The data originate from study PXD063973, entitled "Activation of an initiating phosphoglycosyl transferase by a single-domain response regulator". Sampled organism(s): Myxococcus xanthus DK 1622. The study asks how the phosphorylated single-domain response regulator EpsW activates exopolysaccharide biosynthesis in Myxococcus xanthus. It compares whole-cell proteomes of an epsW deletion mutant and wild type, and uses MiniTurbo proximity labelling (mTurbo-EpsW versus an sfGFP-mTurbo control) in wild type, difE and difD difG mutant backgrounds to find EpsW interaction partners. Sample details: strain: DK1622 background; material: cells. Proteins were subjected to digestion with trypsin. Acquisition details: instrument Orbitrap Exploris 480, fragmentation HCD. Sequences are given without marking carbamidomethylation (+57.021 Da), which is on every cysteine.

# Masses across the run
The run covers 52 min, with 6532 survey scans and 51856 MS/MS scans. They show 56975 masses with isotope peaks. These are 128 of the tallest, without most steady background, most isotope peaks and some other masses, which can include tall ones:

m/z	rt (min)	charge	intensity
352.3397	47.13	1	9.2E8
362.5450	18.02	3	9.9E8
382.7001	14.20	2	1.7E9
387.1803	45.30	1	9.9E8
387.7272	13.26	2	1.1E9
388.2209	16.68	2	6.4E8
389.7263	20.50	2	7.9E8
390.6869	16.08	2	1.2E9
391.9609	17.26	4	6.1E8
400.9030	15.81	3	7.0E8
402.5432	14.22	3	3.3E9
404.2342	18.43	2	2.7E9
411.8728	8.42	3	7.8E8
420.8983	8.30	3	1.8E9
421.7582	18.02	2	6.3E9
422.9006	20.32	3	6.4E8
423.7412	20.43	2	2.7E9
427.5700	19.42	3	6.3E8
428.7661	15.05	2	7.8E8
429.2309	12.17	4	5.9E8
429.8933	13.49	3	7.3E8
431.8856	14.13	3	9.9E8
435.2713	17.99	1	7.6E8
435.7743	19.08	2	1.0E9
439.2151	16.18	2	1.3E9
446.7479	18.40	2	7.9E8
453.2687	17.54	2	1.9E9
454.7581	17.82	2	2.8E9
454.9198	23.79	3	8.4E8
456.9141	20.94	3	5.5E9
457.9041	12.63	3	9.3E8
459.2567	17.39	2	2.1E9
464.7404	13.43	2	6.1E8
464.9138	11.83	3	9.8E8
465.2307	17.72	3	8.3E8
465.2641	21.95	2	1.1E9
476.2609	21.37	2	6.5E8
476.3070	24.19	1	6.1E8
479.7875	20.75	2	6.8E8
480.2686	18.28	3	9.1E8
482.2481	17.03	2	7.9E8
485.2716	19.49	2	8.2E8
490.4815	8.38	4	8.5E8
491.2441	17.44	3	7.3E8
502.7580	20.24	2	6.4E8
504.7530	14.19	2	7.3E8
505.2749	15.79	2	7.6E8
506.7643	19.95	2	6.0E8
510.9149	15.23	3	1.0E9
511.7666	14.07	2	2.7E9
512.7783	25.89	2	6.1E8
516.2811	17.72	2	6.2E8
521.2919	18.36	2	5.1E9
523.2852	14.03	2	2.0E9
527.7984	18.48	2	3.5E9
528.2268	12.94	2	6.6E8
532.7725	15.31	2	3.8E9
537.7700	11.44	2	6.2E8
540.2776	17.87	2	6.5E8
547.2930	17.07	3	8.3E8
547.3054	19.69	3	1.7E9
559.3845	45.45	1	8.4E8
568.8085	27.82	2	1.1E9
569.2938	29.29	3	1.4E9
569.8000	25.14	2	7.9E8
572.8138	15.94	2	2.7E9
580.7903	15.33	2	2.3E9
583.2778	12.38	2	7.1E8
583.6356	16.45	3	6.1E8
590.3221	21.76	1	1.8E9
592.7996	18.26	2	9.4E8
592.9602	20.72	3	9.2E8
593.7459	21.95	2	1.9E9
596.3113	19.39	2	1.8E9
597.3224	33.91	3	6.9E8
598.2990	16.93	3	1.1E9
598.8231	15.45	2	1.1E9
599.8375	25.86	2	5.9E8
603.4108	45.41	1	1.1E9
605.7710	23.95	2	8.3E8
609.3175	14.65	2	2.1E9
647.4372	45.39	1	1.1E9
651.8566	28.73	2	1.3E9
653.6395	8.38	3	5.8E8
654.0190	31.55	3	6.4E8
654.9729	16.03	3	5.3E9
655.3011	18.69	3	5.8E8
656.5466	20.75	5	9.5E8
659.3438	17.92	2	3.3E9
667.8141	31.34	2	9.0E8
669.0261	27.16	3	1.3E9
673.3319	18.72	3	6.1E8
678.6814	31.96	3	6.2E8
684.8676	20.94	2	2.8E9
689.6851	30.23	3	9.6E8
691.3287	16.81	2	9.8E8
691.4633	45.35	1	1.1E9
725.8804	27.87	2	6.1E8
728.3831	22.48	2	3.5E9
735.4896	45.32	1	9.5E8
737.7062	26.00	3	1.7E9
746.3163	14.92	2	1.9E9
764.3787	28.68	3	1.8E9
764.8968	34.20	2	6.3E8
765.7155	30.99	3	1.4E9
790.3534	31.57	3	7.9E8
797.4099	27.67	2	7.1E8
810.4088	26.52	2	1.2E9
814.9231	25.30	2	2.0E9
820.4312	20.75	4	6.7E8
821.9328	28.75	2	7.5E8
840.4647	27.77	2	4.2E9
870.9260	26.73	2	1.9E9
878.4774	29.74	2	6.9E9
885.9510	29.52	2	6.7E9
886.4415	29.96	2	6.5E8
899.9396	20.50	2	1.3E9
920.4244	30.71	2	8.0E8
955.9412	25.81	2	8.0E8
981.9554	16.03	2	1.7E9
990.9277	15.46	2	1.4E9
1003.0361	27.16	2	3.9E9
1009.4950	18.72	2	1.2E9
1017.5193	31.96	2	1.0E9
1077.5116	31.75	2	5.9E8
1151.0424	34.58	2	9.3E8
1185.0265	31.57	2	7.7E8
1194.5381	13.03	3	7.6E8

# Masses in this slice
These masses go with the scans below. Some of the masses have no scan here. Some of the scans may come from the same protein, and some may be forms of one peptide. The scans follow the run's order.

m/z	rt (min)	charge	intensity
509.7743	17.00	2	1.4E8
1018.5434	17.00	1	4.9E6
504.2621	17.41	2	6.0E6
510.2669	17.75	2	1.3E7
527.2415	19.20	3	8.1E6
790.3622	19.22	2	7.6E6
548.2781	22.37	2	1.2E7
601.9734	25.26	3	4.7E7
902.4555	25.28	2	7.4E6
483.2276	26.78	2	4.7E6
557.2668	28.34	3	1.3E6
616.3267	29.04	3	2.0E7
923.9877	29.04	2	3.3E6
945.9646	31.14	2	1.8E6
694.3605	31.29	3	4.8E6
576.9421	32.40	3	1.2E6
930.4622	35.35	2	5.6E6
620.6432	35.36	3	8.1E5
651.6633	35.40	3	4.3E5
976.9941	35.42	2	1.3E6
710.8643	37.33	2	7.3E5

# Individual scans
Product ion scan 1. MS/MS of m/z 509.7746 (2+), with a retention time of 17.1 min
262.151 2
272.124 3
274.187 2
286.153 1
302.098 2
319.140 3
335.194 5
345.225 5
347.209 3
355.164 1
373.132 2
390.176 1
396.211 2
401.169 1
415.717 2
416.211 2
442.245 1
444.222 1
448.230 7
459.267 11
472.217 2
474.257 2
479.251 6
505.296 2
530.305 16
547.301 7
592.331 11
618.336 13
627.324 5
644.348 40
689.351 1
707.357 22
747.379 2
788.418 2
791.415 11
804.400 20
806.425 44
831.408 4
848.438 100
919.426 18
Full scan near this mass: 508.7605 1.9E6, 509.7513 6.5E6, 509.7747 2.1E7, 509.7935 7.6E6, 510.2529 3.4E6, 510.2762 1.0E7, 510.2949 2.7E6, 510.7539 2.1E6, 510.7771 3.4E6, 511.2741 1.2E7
Candidate peptides: {"AVGFNANAVR": "firm"}
Explained peaks:
274.187,y2
319.140,int. GFN
345.225,y3
390.176,int. GFNA
396.211,y7++
416.211,y8-NH3++
442.245,y4-NH3
459.267,y4
472.217,b5-NH3
474.257,y9++
530.305,y5
627.324,y6-NH3
644.348,y6
791.415,y7
831.408,y8-NH3
848.438,y8
Probable second peptide in the scan: VDGEAVWSR, charge 2, m/z 509.75; its peaks: y2 262.151, b3 272.124, b4 401.169, y3 448.230, y4 547.301, y5 618.336, y6 747.379, y7 804.400, y8 919.426

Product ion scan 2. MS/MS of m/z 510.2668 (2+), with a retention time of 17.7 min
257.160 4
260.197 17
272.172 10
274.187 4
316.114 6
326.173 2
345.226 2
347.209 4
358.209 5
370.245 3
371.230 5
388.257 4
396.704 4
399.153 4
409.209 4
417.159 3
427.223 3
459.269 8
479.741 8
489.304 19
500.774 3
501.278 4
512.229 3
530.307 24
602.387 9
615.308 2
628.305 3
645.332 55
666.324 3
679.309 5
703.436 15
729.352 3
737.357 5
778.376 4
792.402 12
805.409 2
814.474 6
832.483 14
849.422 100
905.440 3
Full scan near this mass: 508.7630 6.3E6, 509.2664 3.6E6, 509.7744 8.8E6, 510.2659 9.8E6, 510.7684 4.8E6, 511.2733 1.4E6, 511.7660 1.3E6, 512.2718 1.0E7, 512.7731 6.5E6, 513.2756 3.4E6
Compared with scan 1, the neutral mass is about 0.98 Da heavier. The peaks in common include that scan's y2, y3, y4 and y5. Moved by the same mass, divided by the ion's charge: that scan's y6 to 645.332, y7 to 792.402, y7++ to 396.704, y8 to 849.422.
Candidate peptides: {"AVGFN(deam)ANAVR": "firm"}
Explained peaks:
257.160,y2-NH3
274.187,y2
345.226,y3
396.704,y7++
459.269,y4
530.307,y5
628.305,y6-NH3
645.332,y6
792.402,y7
849.422,y8

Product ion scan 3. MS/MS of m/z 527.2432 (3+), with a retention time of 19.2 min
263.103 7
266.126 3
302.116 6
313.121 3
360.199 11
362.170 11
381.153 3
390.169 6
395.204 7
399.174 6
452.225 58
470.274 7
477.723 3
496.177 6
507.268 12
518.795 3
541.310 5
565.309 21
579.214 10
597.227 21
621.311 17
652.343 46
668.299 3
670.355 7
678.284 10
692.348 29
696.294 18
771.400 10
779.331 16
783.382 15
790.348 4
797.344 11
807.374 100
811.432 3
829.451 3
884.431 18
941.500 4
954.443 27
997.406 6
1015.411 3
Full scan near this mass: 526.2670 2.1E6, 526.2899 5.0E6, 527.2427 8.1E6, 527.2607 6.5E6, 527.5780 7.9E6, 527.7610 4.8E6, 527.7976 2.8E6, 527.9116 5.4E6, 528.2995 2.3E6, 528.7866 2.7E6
Candidate peptides: {"GHADDTVTMSLGYGR": "firm"}
Explained peaks:
266.126,b3
381.153,b4
390.169,b8-H2O++
395.204,y3
399.174,b8++
452.225,y4
496.177,b5
565.309,y5
579.214,b6-H2O
597.227,b6
652.343,y6
668.299,a7
678.284,b7-H2O
696.294,b7
779.331,b8-H2O
783.382,y7
797.344,b8
884.431,y8
997.406,b10-H2O
1015.411,b10

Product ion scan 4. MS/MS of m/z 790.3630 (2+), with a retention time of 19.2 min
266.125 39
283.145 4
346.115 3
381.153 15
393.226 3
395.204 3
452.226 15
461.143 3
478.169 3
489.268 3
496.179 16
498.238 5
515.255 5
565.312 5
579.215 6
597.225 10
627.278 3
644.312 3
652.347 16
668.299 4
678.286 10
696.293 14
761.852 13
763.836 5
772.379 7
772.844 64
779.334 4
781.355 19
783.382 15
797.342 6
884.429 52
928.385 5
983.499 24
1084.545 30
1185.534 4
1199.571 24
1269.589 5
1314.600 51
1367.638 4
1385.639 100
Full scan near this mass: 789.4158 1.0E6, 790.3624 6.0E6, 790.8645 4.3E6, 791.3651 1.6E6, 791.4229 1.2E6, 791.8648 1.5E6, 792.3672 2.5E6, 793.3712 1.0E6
Same neutral mass as scan 3, at another charge and at about the same time. Shared peaks include that scan's b7, b8, y3, y4, y5, y6, y7 and y8.
Candidate peptides: {"GHADDTVTMSLGYGR": "firm"}
Explained peaks:
266.125,b3
381.153,b4
395.204,y3
452.226,y4
478.169,b5-H2O
496.179,b5
565.312,y5
579.215,b6-H2O
597.225,b6
652.347,y6
668.299,a7
678.286,b7-H2O
696.293,b7
761.852,y14++
779.334,b8-H2O
781.355,parent-H2O++
783.382,y7
797.342,b8
884.429,y8
928.385,b9
983.499,y9
1084.545,y10
1199.571,y11
1314.600,y12
1367.638,y13-H2O
1385.639,y13

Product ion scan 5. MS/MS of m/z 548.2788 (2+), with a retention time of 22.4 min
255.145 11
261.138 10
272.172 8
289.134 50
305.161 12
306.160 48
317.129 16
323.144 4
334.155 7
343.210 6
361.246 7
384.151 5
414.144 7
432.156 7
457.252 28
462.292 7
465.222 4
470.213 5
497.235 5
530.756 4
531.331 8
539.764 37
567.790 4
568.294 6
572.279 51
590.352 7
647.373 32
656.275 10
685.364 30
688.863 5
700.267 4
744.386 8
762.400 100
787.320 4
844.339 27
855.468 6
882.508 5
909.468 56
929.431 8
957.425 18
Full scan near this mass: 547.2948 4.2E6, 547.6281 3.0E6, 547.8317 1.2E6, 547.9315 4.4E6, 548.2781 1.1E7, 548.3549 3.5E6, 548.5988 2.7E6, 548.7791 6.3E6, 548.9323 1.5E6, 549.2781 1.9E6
Candidate peptides: {"WFDGGATLTK": "firm"}
Explained peaks:
306.160,a2
334.155,b2
361.246,y3
462.292,y4
539.764,parent-NH3++
590.352,y6
647.373,y7
744.386,y8-H2O
762.400,y8
909.468,y9

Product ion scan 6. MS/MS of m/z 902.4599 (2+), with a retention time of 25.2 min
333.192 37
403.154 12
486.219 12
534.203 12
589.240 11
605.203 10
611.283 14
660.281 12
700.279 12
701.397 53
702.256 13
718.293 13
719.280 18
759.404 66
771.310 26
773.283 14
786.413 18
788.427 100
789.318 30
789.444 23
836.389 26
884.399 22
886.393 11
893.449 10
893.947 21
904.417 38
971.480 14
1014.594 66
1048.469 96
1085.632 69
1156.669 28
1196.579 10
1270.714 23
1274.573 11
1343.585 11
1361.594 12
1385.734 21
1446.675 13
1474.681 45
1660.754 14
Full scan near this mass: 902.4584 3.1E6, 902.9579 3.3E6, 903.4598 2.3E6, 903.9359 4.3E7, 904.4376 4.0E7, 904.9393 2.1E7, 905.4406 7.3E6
Candidate peptides: {"MTWDNAALLSPETAKR": "firm"}
Explained peaks:
534.203,b4
701.397,y6
702.256,b6-NH3
719.280,b6
786.413,y14++
788.427,y7
893.449,parent-H2O++
893.947,parent-NH3++
1014.594,y9
1085.632,y10
1156.669,y11
1270.714,y12
1385.734,y13

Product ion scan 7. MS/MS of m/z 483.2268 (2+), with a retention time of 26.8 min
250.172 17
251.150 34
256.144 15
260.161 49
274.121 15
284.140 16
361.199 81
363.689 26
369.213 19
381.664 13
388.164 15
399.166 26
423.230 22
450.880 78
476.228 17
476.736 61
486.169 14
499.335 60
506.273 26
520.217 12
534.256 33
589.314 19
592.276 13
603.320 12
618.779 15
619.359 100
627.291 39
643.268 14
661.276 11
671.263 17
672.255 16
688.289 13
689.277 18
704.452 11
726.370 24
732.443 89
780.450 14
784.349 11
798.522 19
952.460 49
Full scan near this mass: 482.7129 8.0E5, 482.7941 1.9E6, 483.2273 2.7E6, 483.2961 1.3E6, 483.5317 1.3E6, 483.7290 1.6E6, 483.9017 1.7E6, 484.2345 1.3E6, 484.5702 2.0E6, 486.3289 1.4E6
Candidate peptides: {"FGNNSWLQ": "tentative"}
Explained peaks:
260.161,y2
520.217,b5
688.289,b6-H2O
689.277,b6-NH3

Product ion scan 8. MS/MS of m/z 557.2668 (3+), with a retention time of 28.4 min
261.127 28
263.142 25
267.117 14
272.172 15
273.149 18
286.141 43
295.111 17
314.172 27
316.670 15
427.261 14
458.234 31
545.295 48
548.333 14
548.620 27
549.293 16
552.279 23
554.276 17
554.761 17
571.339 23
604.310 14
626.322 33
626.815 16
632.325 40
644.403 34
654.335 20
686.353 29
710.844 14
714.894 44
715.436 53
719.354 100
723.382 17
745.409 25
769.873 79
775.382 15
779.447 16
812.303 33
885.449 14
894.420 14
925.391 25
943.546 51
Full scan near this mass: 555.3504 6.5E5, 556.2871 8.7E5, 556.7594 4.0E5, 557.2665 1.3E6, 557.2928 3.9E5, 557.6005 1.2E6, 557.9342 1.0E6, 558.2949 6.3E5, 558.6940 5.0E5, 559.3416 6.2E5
Candidate peptides: {"MTWDNAALLSPETAK and a sodium ion in place of a proton (+21.982 Da), position not fixed by the fragments": "good"}
Explained peaks:
273.149,y5++
316.670,y6++
545.295,y5
549.293,y11-NH3++
626.322,y12++
632.325,y6
710.844,y13-NH3++
719.354,y13++
745.409,y7
769.873,y14++
812.303,b7
925.391,b8

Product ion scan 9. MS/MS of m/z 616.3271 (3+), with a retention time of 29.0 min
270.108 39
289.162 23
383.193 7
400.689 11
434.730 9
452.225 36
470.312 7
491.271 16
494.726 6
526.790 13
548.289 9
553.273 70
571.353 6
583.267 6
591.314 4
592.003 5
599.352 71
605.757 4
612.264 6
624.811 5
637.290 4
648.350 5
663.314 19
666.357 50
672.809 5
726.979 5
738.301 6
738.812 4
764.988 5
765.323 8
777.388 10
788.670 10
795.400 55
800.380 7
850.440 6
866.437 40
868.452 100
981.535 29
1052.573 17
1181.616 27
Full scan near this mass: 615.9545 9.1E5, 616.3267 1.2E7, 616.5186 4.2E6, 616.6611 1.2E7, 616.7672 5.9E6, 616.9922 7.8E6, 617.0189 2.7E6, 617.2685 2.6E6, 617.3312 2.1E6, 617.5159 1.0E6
Candidate peptides: {"RLSLEPGDLAELTYGGR": "firm"}
Explained peaks:
270.108,int. PGD
289.162,y3
383.193,int. PGDL
434.730,b8++
452.225,y4
470.312,b4
491.271,b9++
526.790,b10++
553.273,y5
571.353,a5
591.314,b11++
599.352,b5
624.811,y12++
648.350,y6-H2O
666.357,y6
777.388,y7-H2O
795.400,y7
850.440,b8-H2O
866.437,y8
868.452,b8
981.535,b9
1052.573,b10
1181.616,b11

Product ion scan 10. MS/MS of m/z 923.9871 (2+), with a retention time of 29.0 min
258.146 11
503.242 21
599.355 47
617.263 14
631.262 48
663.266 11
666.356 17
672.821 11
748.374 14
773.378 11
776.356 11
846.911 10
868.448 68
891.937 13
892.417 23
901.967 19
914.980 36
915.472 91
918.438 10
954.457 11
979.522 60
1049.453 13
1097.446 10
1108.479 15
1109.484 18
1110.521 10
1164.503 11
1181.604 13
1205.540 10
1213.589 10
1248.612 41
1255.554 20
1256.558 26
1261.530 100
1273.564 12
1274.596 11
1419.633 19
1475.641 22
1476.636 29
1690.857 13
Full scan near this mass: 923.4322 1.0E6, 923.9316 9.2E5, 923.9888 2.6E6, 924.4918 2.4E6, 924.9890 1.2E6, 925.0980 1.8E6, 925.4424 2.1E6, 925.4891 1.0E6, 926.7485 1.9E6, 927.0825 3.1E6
The same neutral mass as scan 9, at another charge and at about the same time. Recurring here: scan 9's b5, b8, b11 and y6.
Candidate peptides: {"RLSLEPGDLAELTYGGR": "good"}
Explained peaks:
599.355,b5
666.356,y6
868.448,b8
914.980,parent-H2O++
915.472,parent-NH3++
979.522,y9
1181.604,b11
1248.612,y12
1690.857,y16

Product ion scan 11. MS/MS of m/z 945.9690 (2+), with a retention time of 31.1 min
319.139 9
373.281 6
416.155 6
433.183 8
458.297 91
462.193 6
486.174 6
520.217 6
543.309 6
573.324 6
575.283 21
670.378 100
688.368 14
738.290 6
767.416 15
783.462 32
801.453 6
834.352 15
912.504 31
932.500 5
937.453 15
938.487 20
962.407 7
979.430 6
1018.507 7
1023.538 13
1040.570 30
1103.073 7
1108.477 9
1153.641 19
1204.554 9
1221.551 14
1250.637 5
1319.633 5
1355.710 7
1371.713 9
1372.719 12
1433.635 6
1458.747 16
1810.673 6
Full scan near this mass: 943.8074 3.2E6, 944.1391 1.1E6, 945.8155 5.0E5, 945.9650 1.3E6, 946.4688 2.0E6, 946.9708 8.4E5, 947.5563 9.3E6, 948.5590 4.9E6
Candidate peptides: {"FGNNSW(diox)LQELPDPITK": "good"}
Explained peaks:
319.139,b3
416.155,b4-NH3
433.183,b4
458.297,y4
520.217,b5
573.324,y5
670.378,y6
738.290,b6
783.462,y7
834.352,b7-NH3
912.504,y8
937.453,parent-NH3++
962.407,b8-NH3
979.430,b8
1023.538,y9-NH3
1040.570,y9
1108.477,b9
1153.641,y10
1221.551,b10
1371.713,y11
1372.719,y11 isotope
1433.635,b12
1458.747,y12

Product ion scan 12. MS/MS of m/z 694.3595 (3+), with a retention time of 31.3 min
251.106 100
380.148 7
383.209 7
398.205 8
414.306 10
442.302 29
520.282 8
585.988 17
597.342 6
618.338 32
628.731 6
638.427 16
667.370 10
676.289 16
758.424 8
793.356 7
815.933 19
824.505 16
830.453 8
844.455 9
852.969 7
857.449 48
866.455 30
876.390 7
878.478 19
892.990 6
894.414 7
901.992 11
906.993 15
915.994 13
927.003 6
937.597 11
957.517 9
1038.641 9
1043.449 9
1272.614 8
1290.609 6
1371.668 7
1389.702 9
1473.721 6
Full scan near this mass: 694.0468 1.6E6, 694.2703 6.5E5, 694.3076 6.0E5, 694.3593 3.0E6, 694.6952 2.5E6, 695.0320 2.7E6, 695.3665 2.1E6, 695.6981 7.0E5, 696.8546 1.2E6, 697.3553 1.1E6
Candidate peptides: {"KLTVPVWITPGHADDTVTM": "firm"}
Explained peaks:
251.106,y2
383.209,int. PVW
414.306,a4
442.302,b4
597.342,int. PVWIT
638.427,b6
758.424,b14++
815.933,b15++
824.505,b7
857.449,b16-H2O++
866.455,b16++
906.993,b17-H2O++
915.994,b17++
937.597,b8
957.517,b18-H2O++
1038.641,b9
1043.449,y10

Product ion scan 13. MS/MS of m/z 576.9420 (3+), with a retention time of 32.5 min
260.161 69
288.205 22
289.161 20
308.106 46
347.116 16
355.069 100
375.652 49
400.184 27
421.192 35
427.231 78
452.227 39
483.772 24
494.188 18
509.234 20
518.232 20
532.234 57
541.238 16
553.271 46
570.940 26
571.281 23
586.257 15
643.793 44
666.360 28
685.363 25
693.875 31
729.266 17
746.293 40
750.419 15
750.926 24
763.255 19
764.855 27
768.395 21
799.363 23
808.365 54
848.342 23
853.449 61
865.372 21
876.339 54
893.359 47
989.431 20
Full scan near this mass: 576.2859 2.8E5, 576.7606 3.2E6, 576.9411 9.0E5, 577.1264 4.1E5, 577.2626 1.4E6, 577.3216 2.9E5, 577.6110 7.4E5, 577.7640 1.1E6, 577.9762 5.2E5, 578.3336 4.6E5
Candidate peptides: {"LSLEPGDLAELTYGGR with a calcium ion in place of two protons (+37.947 Da); the site is not settled": "tentative"}
Explained peaks:
289.161,y3
452.227,y4
553.271,y5
570.940,parent-H2O+++
586.257,y11-H2O++
643.793,y12++
666.360,y6
764.855,y14++
799.363,y15-H2O++
808.365,y15++

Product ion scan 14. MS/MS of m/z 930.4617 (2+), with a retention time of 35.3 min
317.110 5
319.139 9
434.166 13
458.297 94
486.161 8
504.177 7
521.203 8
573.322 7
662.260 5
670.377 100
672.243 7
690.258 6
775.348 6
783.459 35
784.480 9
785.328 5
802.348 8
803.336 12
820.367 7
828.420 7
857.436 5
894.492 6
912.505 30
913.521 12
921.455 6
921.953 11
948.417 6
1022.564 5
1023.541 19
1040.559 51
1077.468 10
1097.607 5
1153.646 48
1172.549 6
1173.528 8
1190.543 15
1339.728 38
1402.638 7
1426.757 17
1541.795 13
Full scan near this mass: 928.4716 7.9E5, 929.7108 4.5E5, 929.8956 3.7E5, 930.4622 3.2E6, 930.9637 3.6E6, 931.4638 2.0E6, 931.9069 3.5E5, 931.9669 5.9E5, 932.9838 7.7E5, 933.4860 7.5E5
Against scan 11, the neutral mass is about 31.01 Da lighter. Recurring here: scan 11's b3, y4, y5, y6, y7, y8, y9 and y10. Moved by the same mass: scan 11's b8 to 948.417, b9 to 1077.468, b10 to 1190.543, b12 to 1402.638.
Candidate peptides: {"FGNN(deam)SWLQELPDPITK": "good", "FGN(deam)NSWLQELPDPITK": "speculative"}
Explained peaks, taking the likeliest candidate:
317.110,int. NN(deam)S
319.139,b3
434.166,b4
458.297,y4
504.177,b5-NH3
521.203,b5
573.322,y5
670.377,y6
690.258,b6-NH3
783.459,y7
802.348,b7-H2O
803.336,b7-NH3
820.367,b7
828.420,y14++
894.492,y8-H2O
912.505,y8
921.455,parent-H2O++
921.953,parent-NH3++
948.417,b8
1022.564,y9-H2O
1023.541,y9-NH3
1040.559,y9
1077.468,b9
1153.646,y10
1172.549,b10-H2O
1173.528,b10-NH3
1190.543,b10
1339.728,y11
1402.638,b12
1426.757,y12
1541.795,y13

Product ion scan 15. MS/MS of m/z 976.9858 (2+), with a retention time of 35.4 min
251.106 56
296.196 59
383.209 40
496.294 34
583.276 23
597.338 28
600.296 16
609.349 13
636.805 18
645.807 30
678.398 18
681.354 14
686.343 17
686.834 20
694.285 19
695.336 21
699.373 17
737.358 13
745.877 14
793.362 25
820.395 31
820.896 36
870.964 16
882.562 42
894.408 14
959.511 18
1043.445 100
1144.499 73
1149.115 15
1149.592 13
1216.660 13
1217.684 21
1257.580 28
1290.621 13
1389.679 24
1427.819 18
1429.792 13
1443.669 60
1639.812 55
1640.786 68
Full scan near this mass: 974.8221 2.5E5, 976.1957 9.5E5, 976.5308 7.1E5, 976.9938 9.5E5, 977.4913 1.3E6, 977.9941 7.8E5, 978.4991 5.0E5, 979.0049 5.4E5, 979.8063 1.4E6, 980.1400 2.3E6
Candidate peptides: {"LTVPVWITPGHADDTVTM": "good"}
Explained peaks:
251.106,y2
296.196,b3-H2O
383.209,int. PVW
496.294,int. PVWI
597.338,int. PVWIT
678.398,b6-H2O
820.395,y15++
820.896,y15++ isotope
1043.445,y10
1144.499,y11
1257.580,y12
1443.669,y13

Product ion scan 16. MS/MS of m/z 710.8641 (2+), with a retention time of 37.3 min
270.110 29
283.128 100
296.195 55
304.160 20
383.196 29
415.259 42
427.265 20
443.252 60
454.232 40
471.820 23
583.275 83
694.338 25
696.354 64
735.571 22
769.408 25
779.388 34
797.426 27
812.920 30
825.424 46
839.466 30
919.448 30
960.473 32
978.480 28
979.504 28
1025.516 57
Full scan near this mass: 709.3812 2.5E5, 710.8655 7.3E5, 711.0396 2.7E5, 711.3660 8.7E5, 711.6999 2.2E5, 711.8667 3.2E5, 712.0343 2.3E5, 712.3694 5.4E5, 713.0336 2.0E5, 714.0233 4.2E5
Candidate peptides: {"LSLEPGDLAELTY": "good"}
Explained peaks:
270.110,int. PGD
283.128,y2
296.195,b3-H2O
383.196,int. PGDL
415.259,a4
443.252,b4
454.232,int. PGDLA
583.275,int. PGDLAE
694.338,b7-H2O
825.424,b8
960.473,y9-H2O
978.480,y9
1025.516,b10

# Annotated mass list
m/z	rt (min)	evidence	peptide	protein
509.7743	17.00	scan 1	AVGFNANAVR	Molybdopterin oxidoreductase, iron-sulfur binding subunit (Q1CZF9)
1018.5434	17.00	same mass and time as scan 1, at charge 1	AVGFNANAVR	Molybdopterin oxidoreductase, iron-sulfur binding subunit (Q1CZF9)
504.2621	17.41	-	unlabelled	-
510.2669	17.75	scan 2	AVGFN(deam)ANAVR	Molybdopterin oxidoreductase, iron-sulfur binding subunit (Q1CZF9)
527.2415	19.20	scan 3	GHADDTVTMSLGYGR	Molybdopterin oxidoreductase, iron-sulfur binding subunit (Q1CZF9)
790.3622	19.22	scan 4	GHADDTVTMSLGYGR	Molybdopterin oxidoreductase, iron-sulfur binding subunit (Q1CZF9)
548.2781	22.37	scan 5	WFDGGATLTK	Molybdopterin oxidoreductase, iron-sulfur binding subunit (Q1CZF9)
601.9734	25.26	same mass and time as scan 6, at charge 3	MTWDNAALLSPETAKR	Molybdopterin oxidoreductase, iron-sulfur binding subunit (Q1CZF9)
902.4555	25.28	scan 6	MTWDNAALLSPETAKR	Molybdopterin oxidoreductase, iron-sulfur binding subunit (Q1CZF9)
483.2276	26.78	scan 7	FGNNSWLQ (uncertain)	Molybdopterin oxidoreductase, iron-sulfur binding subunit (Q1CZF9), if the peptide is right
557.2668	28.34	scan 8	MTWDNAALLSPETAK and a sodium ion in place of a proton (+21.982 Da), position not fixed by the fragments	Molybdopterin oxidoreductase, iron-sulfur binding subunit (Q1CZF9)
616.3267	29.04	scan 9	RLSLEPGDLAELTYGGR	Molybdopterin oxidoreductase, iron-sulfur binding subunit (Q1CZF9)
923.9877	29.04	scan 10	RLSLEPGDLAELTYGGR	Molybdopterin oxidoreductase, iron-sulfur binding subunit (Q1CZF9)
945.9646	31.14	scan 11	FGNNSW(diox)LQELPDPITK	Molybdopterin oxidoreductase, iron-sulfur binding subunit (Q1CZF9)
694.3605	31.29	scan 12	KLTVPVWITPGHADDTVTM	Molybdopterin oxidoreductase, iron-sulfur binding subunit (Q1CZF9)
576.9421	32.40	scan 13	LSLEPGDLAELTYGGR, carrying a calcium ion in place of two protons (+37.947 Da) at an undetermined site (only a guess)	Molybdopterin oxidoreductase, iron-sulfur binding subunit (Q1CZF9), if the peptide is right
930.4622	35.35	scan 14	FGNN(deam)SWLQELPDPITK (site uncertain)	Molybdopterin oxidoreductase, iron-sulfur binding subunit (Q1CZF9)
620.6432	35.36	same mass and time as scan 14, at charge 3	FGNN(deam)SWLQELPDPITK (site uncertain)	Molybdopterin oxidoreductase, iron-sulfur binding subunit (Q1CZF9)
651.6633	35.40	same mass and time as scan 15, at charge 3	LTVPVWITPGHADDTVTM	Molybdopterin oxidoreductase, iron-sulfur binding subunit (Q1CZF9)
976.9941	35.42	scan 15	LTVPVWITPGHADDTVTM	Molybdopterin oxidoreductase, iron-sulfur binding subunit (Q1CZF9)
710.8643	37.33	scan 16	LSLEPGDLAELTY	Molybdopterin oxidoreductase, iron-sulfur binding subunit (Q1CZF9)

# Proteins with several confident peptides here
- Scans 1, 2, 3, 4, 5, 6, 8, 9, 10, 11, 12, 14, 15 and 16: 10 peptides of Molybdopterin oxidoreductase, iron-sulfur binding subunit (MXAN_6079, Q1CZF9). These scans cover residues 641-713, 723-732 and 738-747 of its 1064 residues. Scans 7 and 13 may belong here too.